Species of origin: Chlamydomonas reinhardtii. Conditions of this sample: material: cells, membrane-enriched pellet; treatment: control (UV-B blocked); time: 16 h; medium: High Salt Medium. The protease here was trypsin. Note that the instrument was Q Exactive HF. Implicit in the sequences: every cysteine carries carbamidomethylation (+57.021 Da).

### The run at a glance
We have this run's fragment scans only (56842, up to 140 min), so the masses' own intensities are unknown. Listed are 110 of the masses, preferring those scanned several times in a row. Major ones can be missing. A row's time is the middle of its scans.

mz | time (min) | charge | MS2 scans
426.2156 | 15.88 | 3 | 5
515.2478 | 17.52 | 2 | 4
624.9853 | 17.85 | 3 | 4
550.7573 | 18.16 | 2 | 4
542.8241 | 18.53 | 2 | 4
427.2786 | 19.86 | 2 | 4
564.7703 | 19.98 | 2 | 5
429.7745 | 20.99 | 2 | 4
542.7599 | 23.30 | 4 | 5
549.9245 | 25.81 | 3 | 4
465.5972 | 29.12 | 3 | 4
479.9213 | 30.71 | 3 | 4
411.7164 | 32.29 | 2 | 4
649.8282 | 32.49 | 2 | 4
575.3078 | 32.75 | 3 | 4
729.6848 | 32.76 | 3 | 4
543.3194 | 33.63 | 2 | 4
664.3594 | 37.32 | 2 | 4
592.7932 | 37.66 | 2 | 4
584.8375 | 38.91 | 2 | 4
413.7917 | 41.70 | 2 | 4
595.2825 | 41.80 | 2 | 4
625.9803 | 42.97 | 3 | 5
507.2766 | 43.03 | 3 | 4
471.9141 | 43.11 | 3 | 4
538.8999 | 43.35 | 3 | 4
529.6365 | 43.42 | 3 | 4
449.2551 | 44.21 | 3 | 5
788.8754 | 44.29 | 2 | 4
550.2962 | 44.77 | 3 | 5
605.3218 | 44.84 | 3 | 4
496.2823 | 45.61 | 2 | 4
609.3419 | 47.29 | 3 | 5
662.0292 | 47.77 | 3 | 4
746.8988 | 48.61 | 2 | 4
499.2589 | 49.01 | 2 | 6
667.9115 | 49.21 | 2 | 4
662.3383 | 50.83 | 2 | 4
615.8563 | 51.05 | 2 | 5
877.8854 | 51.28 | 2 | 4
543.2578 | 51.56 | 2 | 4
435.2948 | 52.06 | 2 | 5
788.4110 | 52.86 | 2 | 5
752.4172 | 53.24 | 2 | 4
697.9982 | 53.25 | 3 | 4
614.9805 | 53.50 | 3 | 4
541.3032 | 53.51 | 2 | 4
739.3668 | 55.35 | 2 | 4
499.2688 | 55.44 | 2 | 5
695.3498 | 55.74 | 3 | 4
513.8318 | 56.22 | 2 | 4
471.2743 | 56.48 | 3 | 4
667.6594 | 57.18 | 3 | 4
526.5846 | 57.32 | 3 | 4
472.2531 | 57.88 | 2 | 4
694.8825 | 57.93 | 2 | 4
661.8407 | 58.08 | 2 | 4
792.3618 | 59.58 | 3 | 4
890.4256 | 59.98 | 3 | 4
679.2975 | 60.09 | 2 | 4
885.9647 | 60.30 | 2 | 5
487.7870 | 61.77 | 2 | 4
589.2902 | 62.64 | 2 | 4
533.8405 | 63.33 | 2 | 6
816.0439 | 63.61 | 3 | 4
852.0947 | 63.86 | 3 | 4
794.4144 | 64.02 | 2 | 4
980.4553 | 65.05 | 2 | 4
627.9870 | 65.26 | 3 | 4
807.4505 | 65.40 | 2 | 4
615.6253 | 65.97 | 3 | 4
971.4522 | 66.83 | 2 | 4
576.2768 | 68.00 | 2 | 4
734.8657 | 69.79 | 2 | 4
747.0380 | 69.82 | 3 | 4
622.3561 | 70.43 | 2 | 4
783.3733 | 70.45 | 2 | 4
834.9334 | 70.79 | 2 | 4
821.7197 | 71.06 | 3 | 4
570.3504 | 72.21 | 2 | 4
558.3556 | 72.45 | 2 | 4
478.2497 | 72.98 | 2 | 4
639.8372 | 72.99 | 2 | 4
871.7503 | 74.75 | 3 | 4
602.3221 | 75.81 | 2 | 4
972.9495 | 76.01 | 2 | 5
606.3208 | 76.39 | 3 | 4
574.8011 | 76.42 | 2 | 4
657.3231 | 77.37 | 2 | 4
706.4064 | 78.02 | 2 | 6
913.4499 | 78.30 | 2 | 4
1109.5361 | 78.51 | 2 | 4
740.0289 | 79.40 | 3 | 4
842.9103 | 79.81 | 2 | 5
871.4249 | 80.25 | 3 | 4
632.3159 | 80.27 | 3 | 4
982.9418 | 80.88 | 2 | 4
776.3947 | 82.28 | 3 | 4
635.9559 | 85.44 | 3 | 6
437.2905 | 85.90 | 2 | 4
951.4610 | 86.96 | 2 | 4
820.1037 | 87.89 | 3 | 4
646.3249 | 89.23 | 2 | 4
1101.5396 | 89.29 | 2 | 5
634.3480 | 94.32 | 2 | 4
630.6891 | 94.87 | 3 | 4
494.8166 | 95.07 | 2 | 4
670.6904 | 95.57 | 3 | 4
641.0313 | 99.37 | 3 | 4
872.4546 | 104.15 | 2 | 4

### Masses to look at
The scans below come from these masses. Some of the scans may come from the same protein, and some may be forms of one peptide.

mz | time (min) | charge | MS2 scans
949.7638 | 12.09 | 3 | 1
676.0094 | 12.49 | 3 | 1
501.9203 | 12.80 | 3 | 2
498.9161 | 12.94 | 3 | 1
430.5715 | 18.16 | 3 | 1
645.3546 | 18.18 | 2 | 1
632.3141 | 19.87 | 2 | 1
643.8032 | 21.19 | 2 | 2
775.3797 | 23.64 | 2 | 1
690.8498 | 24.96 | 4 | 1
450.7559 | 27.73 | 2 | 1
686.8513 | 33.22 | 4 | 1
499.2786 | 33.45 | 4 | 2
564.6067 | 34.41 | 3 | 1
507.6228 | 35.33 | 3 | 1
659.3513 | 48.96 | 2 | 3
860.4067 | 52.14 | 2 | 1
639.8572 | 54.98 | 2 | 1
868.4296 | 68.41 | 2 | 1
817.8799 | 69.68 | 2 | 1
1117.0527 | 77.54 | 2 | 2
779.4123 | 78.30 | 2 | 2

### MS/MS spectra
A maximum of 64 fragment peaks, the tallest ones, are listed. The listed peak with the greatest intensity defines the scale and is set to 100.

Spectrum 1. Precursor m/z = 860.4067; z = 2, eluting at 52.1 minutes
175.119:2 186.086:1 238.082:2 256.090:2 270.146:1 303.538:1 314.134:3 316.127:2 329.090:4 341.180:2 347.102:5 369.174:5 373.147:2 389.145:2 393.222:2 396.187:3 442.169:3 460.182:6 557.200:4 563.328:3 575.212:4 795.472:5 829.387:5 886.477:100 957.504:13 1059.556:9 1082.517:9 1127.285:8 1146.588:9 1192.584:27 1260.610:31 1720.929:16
Best match: (fo)-ASCIDSTAPPEAVFAR
Match probability: 85%
Also possible: none of these - 15%
From: rRNA 2'-O-methyltransferase fibrillarin (CHLRE_02g077300v5, A8IA86)
Fragment annotation: y8 at 886.477; y12 at 1260.610; y9 at 957.504; b4 at 460.182; b3 at 347.102; b3-H2O at 329.090; b5 at 575.212; b5-H2O at 557.200; b4-H2O at 442.169; y5 at 563.328; y1 at 175.119; int CID at 389.145; y3 at 393.222; int TAP at 270.146

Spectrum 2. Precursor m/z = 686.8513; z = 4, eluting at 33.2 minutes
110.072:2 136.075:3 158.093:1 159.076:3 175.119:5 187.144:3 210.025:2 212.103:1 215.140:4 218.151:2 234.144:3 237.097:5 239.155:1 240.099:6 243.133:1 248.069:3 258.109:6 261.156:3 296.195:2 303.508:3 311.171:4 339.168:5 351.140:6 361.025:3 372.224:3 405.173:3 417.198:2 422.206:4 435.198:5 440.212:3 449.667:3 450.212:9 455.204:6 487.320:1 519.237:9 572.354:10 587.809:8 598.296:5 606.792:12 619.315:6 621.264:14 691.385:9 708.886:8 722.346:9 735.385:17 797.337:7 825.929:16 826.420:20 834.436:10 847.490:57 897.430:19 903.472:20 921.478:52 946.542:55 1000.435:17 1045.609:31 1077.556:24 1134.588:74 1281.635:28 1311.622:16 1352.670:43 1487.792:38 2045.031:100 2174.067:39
Best match: EQVTLEPYERDHAMVVGVYRPAGK
Match probability: 90%
From: rRNA 2'-O-methyltransferase fibrillarin (CHLRE_02g077300v5, A8IA86)
Fragment annotation: y18 at 2045.031; y9 at 946.542; y19 at 2174.067; y10 at 1045.609; y6 at 691.385; b2 at 258.109; b2-H2O at 240.099; b3-H2O at 339.168; b4-H2O at 440.212; y4 at 372.224; imm(Y) at 136.075; imm(H) at 110.072

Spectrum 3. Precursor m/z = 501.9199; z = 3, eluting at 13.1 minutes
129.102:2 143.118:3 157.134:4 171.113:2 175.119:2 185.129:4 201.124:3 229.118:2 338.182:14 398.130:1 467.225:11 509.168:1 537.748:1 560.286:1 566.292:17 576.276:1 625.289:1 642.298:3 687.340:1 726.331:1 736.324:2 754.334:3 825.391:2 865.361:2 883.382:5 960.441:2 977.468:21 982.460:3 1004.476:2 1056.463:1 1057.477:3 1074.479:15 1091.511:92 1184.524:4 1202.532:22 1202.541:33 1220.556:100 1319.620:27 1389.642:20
Best match: IAVEND(-h2o)GEKVEYR
Match probability: 50%
Also possible: IAVENDGE(-h2o)KVEYR - 30%; none of these - 20%
Positional isomers that this scan does not fully resolve.
From: rRNA 2'-O-methyltransferase fibrillarin (CHLRE_02g077300v5, A8IA86), if the peptide is right
Fragment annotation for the leading candidate: y10 at 1220.556; y9 at 1091.511; y10-H2O at 1202.541; y11 at 1319.620; y8 at 977.468; y4 at 566.292; y9-NH3 at 1074.479; y2 at 338.182; y3 at 467.225; b2 at 185.129; a2 at 157.134; int AV-CO at 143.118; int VE-CO at 201.124; y8-NH3 at 960.441; y1 at 175.119; int VE at 229.118; int AV at 171.113; int END(-h2o)G at 398.130; y9-NH3^2+ at 537.748

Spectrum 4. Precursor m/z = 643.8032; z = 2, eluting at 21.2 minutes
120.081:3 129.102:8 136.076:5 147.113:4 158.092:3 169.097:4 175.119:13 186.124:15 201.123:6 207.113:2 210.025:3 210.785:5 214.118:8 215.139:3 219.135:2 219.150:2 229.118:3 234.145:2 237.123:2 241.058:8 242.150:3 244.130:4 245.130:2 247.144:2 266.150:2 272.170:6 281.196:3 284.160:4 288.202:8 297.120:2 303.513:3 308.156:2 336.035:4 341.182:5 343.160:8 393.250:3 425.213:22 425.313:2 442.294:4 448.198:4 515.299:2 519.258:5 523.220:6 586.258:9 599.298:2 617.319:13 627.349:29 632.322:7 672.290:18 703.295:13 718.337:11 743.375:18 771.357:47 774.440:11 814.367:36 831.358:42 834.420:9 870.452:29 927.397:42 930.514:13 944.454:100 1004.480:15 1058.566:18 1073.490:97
Best match: NVELQYDSYR
Match probability: 99%
From: Uncharacterized protein (CHLRE_09g414200v5, A8J4X1)
Fragment annotation: y7 at 944.454; y8 at 1073.490; y6 at 831.358; y3 at 425.213; a2 at 186.124; y5 at 703.295; y1 at 175.119; b3 at 343.160; b2 at 214.118; int VE-CO at 201.123; y4-NH3 at 523.220; imm(Y) at 136.076; int LQ at 242.150; int VE at 229.118; y1-NH3 at 158.092

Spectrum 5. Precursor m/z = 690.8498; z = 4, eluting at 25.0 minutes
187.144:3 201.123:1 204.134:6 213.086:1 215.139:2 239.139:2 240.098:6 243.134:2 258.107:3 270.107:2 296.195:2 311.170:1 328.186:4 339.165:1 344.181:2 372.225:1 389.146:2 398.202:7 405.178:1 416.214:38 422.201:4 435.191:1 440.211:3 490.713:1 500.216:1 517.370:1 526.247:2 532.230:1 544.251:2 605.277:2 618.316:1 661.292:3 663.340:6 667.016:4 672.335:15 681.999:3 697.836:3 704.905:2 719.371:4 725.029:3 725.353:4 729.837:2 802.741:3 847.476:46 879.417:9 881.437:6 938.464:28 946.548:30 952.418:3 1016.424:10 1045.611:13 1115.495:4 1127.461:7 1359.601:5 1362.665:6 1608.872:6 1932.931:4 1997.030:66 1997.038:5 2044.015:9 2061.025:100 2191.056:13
Relative to scan 2, the neutral mass is about 15.99 Da heavier. Recurring here: that scan's b2, y4, y9 and y10. Shifted by that mass: that scan's y18 to 2061.025.
Best match: EQVTLEPYERDHAM(ox)VVGVYRPAGK
Match probability: 90%
From: rRNA 2'-O-methyltransferase fibrillarin (CHLRE_02g077300v5, A8IA86)
Fragment annotation: y18 at 2061.025; y18-CH4SO at 1997.030; y8 at 847.476; y9 at 946.548; y10 at 1045.611; y18-NH3 at 2044.015; y2 at 204.134; b2-H2O at 240.098; b4-H2O at 440.211; int PYERD at 661.292; b2 at 258.107; int TL-CO at 187.144; int TL at 215.139; int LE at 243.134; int TLE at 344.181; y4 at 372.225; int VT at 201.123; b3-H2O at 339.165

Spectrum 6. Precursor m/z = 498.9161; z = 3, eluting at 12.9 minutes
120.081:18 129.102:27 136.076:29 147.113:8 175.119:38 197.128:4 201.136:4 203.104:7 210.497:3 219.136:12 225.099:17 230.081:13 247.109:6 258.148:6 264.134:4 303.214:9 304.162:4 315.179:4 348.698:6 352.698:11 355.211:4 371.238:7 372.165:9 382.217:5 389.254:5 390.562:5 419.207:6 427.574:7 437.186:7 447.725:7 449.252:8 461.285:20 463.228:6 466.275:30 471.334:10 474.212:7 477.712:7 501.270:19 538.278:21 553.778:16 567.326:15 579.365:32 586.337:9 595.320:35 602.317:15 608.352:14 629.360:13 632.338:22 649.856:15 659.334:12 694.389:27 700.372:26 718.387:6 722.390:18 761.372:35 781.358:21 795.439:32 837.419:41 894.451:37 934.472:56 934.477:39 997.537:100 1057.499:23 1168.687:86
Best match: SHFQEATDIYKR
Match probability: 99%
From: Intraflagellar transport protein 56 (DYF13, A8JA42)
Fragment annotation: y1 at 175.119; y6 at 795.439; y4 at 579.365; y3 at 466.275; imm(Y) at 136.076; y5 at 694.389; imm(F) at 120.081; b2 at 225.099; y9-NH3^2+ at 553.778; y2 at 303.214; b3 at 372.165; y3-NH3 at 449.252

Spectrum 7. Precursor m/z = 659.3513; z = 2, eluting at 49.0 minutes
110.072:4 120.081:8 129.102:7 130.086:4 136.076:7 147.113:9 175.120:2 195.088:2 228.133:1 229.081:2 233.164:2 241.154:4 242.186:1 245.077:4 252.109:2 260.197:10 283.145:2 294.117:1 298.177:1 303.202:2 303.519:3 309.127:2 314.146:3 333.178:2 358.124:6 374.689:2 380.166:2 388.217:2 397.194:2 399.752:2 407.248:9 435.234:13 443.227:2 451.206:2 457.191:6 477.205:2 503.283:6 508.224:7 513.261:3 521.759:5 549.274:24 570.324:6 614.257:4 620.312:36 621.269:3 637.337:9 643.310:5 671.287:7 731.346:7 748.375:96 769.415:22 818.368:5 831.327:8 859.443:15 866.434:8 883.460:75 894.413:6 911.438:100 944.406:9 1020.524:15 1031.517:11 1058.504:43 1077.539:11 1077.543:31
Best match: (fo)-IVGHNAQYFLK
Match probability: 90%
From: rRNA 2'-O-methyltransferase fibrillarin (CHLRE_02g077300v5, A8IA86)
Fragment annotation: b8 at 911.438; b7 at 748.375; y7 at 883.460; b9 at 1058.504; b6 at 620.312; y9 at 1077.543; b5 at 549.274; y6 at 769.415; y8 at 1020.524; b4 at 435.234; y2 at 260.197; y1 at 147.113; imm(F) at 120.081; y7-NH3 at 866.434; imm(Y) at 136.076; b7-NH3 at 731.346; y1-H2O at 129.102; b8-NH3 at 894.413; y4 at 570.324; b2 at 241.154; y1-NH3 at 130.086; imm(H) at 110.072; int NAQ at 314.146; int GH at 195.088; int HNAQ at 451.206; int GHNA at 380.166; b7^2+ at 374.689; int NAQY at 477.205; int HN at 252.109; b3 at 298.177; y2-H2O at 242.186

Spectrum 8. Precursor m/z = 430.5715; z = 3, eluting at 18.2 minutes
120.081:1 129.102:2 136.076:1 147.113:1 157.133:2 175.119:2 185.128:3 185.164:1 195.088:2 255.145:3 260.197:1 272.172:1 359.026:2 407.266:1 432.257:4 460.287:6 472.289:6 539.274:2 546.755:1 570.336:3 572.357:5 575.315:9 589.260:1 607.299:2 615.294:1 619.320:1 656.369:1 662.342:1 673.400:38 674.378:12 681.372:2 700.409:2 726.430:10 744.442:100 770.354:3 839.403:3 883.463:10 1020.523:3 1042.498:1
Compared with scan 7, the neutral mass is about 28.00 Da lighter. Recurring here: scan 7's y1, y2, y4, y7 and y8.
Best match: IVGHNAQYFLK
Match probability: 90%
From: rRNA 2'-O-methyltransferase fibrillarin (CHLRE_02g077300v5, A8IA86)
Fragment annotation: y7 at 883.463; y8 at 1020.523; y4 at 570.336; y1-H2O at 129.102; y9^2+ at 539.274; y5-NH3 at 681.372; imm(Y) at 136.076; y1 at 147.113; y3 at 407.266; a2 at 185.164; imm(F) at 120.081; y2 at 260.197

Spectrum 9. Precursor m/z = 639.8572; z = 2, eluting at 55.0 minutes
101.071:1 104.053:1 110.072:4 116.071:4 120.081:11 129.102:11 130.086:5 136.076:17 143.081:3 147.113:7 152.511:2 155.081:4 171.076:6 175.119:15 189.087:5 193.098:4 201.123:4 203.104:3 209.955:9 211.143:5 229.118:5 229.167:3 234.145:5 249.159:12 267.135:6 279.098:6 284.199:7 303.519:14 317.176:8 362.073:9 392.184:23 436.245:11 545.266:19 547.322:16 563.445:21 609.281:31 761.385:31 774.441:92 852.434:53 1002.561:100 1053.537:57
Best match: IYDLNLATSLR
Match probability: 95%
From: AB hydrolase-1 domain-containing protein (CHLRE_06g278263v5, A0A2K3DPA7)
Fragment annotation: y9 at 1002.561; y7 at 774.441; b3 at 392.184; imm(Y) at 136.076; y5 at 547.322; y1 at 175.119; a2 at 249.159; int TS-H2O at 171.076; int YD at 279.098; int TS at 189.087; int DL at 229.118; int SL at 201.123

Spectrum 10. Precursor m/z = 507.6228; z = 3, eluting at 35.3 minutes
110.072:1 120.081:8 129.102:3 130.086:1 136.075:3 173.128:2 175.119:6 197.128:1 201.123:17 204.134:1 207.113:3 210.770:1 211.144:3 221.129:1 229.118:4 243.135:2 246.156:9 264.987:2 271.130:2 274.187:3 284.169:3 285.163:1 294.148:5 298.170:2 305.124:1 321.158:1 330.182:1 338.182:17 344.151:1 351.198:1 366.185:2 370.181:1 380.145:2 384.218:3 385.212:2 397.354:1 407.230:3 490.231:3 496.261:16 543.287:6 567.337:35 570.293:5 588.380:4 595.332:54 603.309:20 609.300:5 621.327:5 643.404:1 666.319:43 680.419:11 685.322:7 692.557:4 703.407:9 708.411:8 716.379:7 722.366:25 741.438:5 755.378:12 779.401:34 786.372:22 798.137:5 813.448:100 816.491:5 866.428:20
Best match: QRPNVIPIIEDAR
Match probability: 99%
From: rRNA 2'-O-methyltransferase fibrillarin (CHLRE_02g077300v5, A8IA86)
Fragment annotation: y7 at 813.448; b5 at 595.332; a5 at 567.337; y5 at 603.309; b4 at 496.261; a6 at 680.419; y2 at 246.156; b6 at 708.411; y1 at 175.119; y4 at 490.231; y7^2+ at 407.230; b5^2+ at 298.170; b2 at 285.163

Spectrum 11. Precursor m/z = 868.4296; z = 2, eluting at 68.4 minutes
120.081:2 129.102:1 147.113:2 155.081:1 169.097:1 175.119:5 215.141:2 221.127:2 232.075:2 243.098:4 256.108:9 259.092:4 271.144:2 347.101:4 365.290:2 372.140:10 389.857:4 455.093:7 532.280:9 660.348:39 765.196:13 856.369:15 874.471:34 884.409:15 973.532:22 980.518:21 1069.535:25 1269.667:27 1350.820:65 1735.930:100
Best match: (ac)-AEEYDLVTLGAGSGGVR
Match probability: 90%
From: glutathione-disulfide reductase (CHLRE_06g262100v5, A0A2K3DMT3)
Fragment annotation: y8 at 660.348; y10 at 874.471; y11 at 973.532; b3 at 372.140; y6 at 532.280; y1 at 175.119; b2 at 243.098

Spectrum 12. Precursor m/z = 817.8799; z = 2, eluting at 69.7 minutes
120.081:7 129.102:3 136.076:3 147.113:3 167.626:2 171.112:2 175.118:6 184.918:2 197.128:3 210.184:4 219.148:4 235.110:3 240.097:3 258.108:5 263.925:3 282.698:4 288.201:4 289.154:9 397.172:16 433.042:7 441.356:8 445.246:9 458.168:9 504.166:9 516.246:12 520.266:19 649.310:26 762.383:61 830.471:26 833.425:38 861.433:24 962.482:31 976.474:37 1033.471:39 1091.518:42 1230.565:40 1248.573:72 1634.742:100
Best match: (pyro)-QLGDFEEALEGCKR
Match probability: 99%
From: Uncharacterized protein (CHLRE_05g246950v5, A0A2K3DS55)
Fragment annotation: precursor at 1634.742; y6 at 762.383; y9 at 1091.518; y7 at 833.425; y8 at 962.482; y5 at 649.310; y4 at 520.266; b4 at 397.172; imm(F) at 120.081; y1 at 175.118; a2 at 197.128

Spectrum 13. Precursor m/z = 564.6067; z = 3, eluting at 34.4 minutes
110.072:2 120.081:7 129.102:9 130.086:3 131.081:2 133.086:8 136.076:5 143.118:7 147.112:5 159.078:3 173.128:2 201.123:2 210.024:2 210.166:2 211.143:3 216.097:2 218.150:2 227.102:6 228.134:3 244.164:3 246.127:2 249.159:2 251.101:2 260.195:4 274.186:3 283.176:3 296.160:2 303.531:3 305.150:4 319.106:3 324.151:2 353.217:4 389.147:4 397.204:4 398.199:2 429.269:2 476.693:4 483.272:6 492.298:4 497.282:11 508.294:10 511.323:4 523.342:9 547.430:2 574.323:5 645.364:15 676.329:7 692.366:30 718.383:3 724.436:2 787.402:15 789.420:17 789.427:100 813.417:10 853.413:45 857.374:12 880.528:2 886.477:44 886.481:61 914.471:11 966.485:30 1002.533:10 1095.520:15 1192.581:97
Best match: ASCIDSTAPPEAVFAR
Match probability: 90%
From: rRNA 2'-O-methyltransferase fibrillarin (CHLRE_02g077300v5, A8IA86)
Fragment annotation: y7 at 789.427; y8 at 886.477; y6 at 692.366; imm(F) at 120.081; y4 at 492.298; int CID at 389.147; b2 at 159.078; b3 at 319.106; a2 at 131.081

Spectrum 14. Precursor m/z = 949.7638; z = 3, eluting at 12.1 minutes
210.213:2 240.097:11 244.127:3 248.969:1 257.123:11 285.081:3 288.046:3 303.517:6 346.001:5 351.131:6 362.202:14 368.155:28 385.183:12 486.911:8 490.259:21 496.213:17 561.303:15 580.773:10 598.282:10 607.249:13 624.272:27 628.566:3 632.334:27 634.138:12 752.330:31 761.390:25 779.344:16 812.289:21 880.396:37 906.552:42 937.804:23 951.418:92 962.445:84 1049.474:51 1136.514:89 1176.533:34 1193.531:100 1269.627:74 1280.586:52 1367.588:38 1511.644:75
Best match: (pyro)-QQQQQQQAATAAAGSSSGSSGGSEAAGASGAK
Match probability: 99%
From: Mce/MlaD domain-containing protein (CHLRE_09g395028v5, A0A2K3DEI5)
Fragment annotation: y15 at 1193.531; b8 at 951.418; y14 at 1136.514; y12 at 962.445; y19 at 1511.644; y16 at 1280.586; y13 at 1049.474; y17 at 1367.588; b7 at 880.396; y28^2+ at 1176.533; b6 at 752.330; b3 at 368.155; b5 at 624.272; y8 at 632.334; y9 at 761.390; y6 at 490.259; b4 at 496.213; y7 at 561.303; y4 at 362.202; b5-NH3 at 607.249; int QQQ at 385.183; b2 at 240.097; int QQ at 257.123; b3-NH3 at 351.131; int AAT at 244.127

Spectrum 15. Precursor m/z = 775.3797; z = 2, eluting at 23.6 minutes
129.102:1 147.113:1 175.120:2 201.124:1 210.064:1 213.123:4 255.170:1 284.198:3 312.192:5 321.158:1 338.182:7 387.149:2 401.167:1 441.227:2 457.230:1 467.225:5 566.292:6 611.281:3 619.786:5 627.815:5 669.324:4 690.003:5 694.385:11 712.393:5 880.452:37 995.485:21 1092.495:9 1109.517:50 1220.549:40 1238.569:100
Best match: (fo)-IAVENDGEKVEYR
Match probability: 90%
From: rRNA 2'-O-methyltransferase fibrillarin (CHLRE_02g077300v5, A8IA86)
Fragment annotation: y10 at 1238.569; y9 at 1109.517; y10-H2O at 1220.549; y7 at 880.452; y8 at 995.485; y5 at 694.385; y9-NH3 at 1092.495; y2 at 338.182; y4 at 566.292; y3 at 467.225; b3 at 312.192; y10^2+ at 619.786; y11^2+ at 669.324; b2 at 213.123; y10-NH3^2+ at 611.281; a3 at 284.198; y1 at 175.120; b4 at 441.227; y2-NH3 at 321.158

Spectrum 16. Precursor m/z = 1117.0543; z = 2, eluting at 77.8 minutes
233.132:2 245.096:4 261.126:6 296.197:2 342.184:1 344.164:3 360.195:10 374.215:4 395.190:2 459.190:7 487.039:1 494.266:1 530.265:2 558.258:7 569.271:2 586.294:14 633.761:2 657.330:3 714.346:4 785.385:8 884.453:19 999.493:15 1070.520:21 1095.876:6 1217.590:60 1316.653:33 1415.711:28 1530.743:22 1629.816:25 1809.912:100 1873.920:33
Best match: M(ox)LVPM(ox)VDVVFADVAQPDQAR
Match probability: 99%
From: rRNA 2'-O-methyltransferase fibrillarin (CHLRE_02g077300v5, A8IA86)
Fragment annotation: y17-CH4SO at 1809.912; y11 at 1217.590; y12 at 1316.653; y17 at 1873.920; y13 at 1415.711; y15 at 1629.816; y14 at 1530.743; y10 at 1070.520; y8 at 884.453; y9 at 999.493; y5 at 586.294; b3 at 360.195; y7 at 785.385; int PM(ox)VDV at 558.258; int PM(ox)VD at 459.190; b2 at 261.126; y3 at 374.215; y6 at 714.346; int PM(ox) at 245.096; int VPM(ox) at 344.164; int PM(ox)VDVV at 657.330; b3-CH4SO at 296.197; y5-NH3 at 569.271; a2 at 233.132; b3-H2O at 342.184

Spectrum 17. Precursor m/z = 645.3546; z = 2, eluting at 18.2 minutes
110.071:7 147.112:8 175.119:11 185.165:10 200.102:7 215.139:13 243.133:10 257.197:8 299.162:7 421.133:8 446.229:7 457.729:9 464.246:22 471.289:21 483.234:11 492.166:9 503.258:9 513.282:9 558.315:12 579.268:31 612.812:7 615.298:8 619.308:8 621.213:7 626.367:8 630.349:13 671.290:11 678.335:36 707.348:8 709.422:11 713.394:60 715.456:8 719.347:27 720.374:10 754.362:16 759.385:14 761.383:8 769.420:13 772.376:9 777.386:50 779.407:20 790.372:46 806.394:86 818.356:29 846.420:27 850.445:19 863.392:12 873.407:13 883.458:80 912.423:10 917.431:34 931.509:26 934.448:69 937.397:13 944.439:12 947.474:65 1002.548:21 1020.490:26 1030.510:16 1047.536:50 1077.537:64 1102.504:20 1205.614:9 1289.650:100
Relative to scan 7, the neutral mass is about 27.99 Da lighter. Shared peaks include scan 7's y1, y6 and y9. Moved by the same mass: that scan's b7 to 720.374, b9 to 1030.510.
Best match: IVGHNAQYFLK
Match probability: 90%
From: rRNA 2'-O-methyltransferase fibrillarin (CHLRE_02g077300v5, A8IA86)
Fragment annotation: y9 at 1077.537; b9 at 1030.510; y6 at 769.420; b7 at 720.374; a2 at 185.165; y1 at 147.112; imm(H) at 110.071

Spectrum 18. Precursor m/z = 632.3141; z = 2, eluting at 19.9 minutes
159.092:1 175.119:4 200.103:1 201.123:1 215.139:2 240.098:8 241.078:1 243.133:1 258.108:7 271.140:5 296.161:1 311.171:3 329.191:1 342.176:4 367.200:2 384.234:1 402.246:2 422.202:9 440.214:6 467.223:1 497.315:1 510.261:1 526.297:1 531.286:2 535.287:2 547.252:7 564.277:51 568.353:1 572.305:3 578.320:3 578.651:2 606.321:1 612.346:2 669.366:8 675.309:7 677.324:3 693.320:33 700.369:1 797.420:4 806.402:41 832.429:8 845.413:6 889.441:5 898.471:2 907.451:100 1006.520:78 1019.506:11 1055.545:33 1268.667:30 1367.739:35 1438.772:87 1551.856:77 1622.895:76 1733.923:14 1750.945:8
Against scan 2, this peptide measures about 1480.76 Da lighter. Recurring here: that scan's b2. Shifted by that mass: that scan's y18 to 564.277 (y4 here), y19 to 693.320 (y5 here).
Best match: EQVTLEPYER
Match probability: 99%
From: rRNA 2'-O-methyltransferase fibrillarin (CHLRE_02g077300v5, A8IA86)
Fragment annotation: y7 at 907.451; y8 at 1006.520; y4 at 564.277; y6 at 806.402; y5 at 693.320; b2-H2O at 240.098; y4-NH3 at 547.252; b2 at 258.108; y5-H2O at 675.309; b4-H2O at 440.214; y7-H2O at 889.441; y1 at 175.119; int TL at 215.139; y3 at 467.223; int LE at 243.133; int VT at 201.123
Likely interfering peptide: AAQALAVGRPLQGEEAGVR, 3+, precursor 631.68. Ions: b3 at 271.140; b4 at 342.176; y4 at 402.246; b6 at 526.297; y5 at 531.286; y8 at 845.413; y10 at 1055.545; y12 at 1268.667; y13 at 1367.739; y14 at 1438.772; y15 at 1551.856; y16 at 1622.895; y17 at 1750.945

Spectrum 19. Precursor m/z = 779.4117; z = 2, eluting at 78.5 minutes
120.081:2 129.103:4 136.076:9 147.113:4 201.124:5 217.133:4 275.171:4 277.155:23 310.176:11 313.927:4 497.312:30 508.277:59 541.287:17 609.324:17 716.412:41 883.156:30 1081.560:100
Best match: LYLSPFDLTPTYK
Match probability: 99%
From: Uncharacterized protein (CHLRE_09g414200v5, A8J4X1)
Fragment annotation: y9 at 1081.560; y4 at 508.277; b2 at 277.155; y5 at 609.324; y9^2+ at 541.287; y2 at 310.176; imm(Y) at 136.076; int LS at 201.124; y1 at 147.113; y1-H2O at 129.103; imm(F) at 120.081

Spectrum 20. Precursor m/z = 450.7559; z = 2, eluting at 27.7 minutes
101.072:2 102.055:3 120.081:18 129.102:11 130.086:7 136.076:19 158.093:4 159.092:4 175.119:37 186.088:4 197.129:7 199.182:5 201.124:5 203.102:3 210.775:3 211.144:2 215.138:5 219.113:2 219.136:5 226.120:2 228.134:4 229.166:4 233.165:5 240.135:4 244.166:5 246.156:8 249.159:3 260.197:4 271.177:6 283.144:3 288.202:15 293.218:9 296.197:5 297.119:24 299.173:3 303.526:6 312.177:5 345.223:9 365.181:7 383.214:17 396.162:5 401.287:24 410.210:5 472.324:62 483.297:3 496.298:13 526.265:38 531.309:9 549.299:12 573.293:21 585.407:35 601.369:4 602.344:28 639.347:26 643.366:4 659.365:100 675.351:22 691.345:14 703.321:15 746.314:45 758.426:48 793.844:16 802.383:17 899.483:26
Best match: AAVGAWGLR
Match probability: 99%
From: Uncharacterized protein (CHLRE_12g495500v5, A0A2K3D205)
Fragment annotation: y6 at 659.365; y7 at 758.426; y1 at 175.119; y5 at 602.344; y2 at 288.202; y4 at 531.309; y3 at 345.223; y2-NH3 at 271.177; int AVG at 228.134; y1-NH3 at 158.093; imm(W) at 159.092; b4 at 299.173

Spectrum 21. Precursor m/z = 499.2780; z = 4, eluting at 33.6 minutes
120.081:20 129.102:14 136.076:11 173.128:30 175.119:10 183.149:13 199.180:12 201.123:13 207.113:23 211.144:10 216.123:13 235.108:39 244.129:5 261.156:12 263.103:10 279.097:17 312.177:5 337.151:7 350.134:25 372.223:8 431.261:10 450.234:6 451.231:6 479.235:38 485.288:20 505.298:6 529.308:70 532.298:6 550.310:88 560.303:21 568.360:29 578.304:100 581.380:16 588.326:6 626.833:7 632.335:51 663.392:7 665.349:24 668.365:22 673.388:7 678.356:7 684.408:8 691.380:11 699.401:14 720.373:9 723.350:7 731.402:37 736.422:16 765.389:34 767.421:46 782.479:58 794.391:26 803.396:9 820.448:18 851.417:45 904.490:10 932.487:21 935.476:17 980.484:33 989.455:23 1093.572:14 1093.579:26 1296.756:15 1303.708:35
Best match: (pyro)-QRPNVIPIIEDARHPQK
Match probability: 99%
From: rRNA 2'-O-methyltransferase fibrillarin (CHLRE_02g077300v5, A8IA86)
Fragment annotation: b5 at 578.304; a5 at 550.310; b4 at 479.235; y11 at 1303.708; y8 at 980.484; y6 at 736.422; y9 at 1093.572; y1-H2O at 129.102; y3 at 372.223

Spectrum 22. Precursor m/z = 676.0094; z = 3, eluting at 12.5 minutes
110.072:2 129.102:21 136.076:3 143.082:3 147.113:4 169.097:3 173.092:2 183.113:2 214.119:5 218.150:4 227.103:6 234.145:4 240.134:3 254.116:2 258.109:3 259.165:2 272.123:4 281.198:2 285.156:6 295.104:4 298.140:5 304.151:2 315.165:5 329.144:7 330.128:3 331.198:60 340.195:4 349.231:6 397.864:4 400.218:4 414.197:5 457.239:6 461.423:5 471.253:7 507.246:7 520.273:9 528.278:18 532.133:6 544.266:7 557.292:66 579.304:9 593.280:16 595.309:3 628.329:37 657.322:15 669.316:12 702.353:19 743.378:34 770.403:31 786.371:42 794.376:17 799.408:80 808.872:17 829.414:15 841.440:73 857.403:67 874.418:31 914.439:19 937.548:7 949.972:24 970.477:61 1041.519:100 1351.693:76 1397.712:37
Best match: KADAAAEEAKAEAAAAPEPSK
Match probability: 99%
From: DUF3593 domain-containing protein (CHLRE_08g376450v5, A0A2K3DHQ9)
Fragment annotation: y11 at 1041.519; y14-H2O at 1351.693; y9 at 841.440; b9 at 857.403; y5 at 557.292; y10 at 970.477; y3 at 331.198; y6 at 628.329; y8 at 770.403; y1-H2O at 129.102; b6 at 528.278; b7 at 657.322; int ADAA at 329.144; int PE at 227.103; int AAAA at 285.156; b5 at 457.239; b3-NH3 at 298.140; b3 at 315.165; int AAA at 214.119; int EAKA at 400.218; y1 at 147.113; int AAE at 272.123; y2 at 234.145; int AAP at 240.134; int ADA at 258.109; int AEE at 330.128; int AA at 143.082; int AP at 169.097; b2-NH3 at 183.113

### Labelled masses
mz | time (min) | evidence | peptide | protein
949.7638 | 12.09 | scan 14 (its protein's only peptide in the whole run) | (pyro)-QQQQQQQAATAAAGSSSGSSGGSEAAGASGAK | Mce/MlaD domain-containing protein (A0A2K3DEI5) (rests on one peptide)
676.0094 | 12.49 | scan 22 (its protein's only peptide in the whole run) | KADAAAEEAKAEAAAAPEPSK | DUF3593 domain-containing protein (A0A2K3DHQ9) (rests on one peptide)
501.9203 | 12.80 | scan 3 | IAVEND(-h2o)GEKVEYR (only a guess) | rRNA 2'-O-methyltransferase fibrillarin (A8IA86), if the peptide is right
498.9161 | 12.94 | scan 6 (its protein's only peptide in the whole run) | SHFQEATDIYKR | DYF13 (rests on one peptide)
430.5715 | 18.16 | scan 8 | IVGHNAQYFLK | rRNA 2'-O-methyltransferase fibrillarin (A8IA86)
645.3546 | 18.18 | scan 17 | IVGHNAQYFLK | rRNA 2'-O-methyltransferase fibrillarin (A8IA86)
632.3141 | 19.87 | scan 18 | EQVTLEPYER | rRNA 2'-O-methyltransferase fibrillarin (A8IA86)
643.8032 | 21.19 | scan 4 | NVELQYDSYR | Uncharacterized protein (A8J4X1)
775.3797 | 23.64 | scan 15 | (fo)-IAVENDGEKVEYR | rRNA 2'-O-methyltransferase fibrillarin (A8IA86)
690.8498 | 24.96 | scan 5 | EQVTLEPYERDHAM(ox)VVGVYRPAGK | rRNA 2'-O-methyltransferase fibrillarin (A8IA86)
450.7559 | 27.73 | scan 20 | AAVGAWGLR | Uncharacterized protein (A0A2K3D205)
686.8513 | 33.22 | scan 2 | EQVTLEPYERDHAMVVGVYRPAGK | rRNA 2'-O-methyltransferase fibrillarin (A8IA86)
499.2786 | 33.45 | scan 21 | (pyro)-QRPNVIPIIEDARHPQK | rRNA 2'-O-methyltransferase fibrillarin (A8IA86)
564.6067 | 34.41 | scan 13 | ASCIDSTAPPEAVFAR | rRNA 2'-O-methyltransferase fibrillarin (A8IA86)
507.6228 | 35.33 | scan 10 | QRPNVIPIIEDAR | rRNA 2'-O-methyltransferase fibrillarin (A8IA86)
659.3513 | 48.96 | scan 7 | (fo)-IVGHNAQYFLK | rRNA 2'-O-methyltransferase fibrillarin (A8IA86)
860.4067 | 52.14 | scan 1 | (fo)-ASCIDSTAPPEAVFAR | rRNA 2'-O-methyltransferase fibrillarin (A8IA86)
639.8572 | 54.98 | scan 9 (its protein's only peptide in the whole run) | IYDLNLATSLR | AB hydrolase-1 domain-containing protein (A0A2K3DPA7) (rests on one peptide)
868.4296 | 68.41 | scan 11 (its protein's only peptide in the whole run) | (ac)-AEEYDLVTLGAGSGGVR | glutathione-disulfide reductase (A0A2K3DMT3) (rests on one peptide)
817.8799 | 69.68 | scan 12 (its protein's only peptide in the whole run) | (pyro)-QLGDFEEALEGCKR | Uncharacterized protein (A0A2K3DS55) (rests on one peptide)
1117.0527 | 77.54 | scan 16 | M(ox)LVPM(ox)VDVVFADVAQPDQAR | rRNA 2'-O-methyltransferase fibrillarin (A8IA86)
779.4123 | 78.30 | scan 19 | LYLSPFDLTPTYK | Uncharacterized protein (A8J4X1)

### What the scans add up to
- Scans 1, 2, 5, 7, 8, 10, 13, 15, 16, 17, 18 and 21: 8 peptides of rRNA 2'-O-methyltransferase fibrillarin (CHLRE_02g077300v5, A8IA86). These scans cover residues 117-129, 200-216, 219-249, 260-275 and 289-312 of its 315 residues. Scan 3 may belong here too.
- Scans 4 and 19: 2 peptides of Uncharacterized protein (CHLRE_09g414200v5, A8J4X1). These scans cover residues 116-125 and 255-267 of its 320 residues.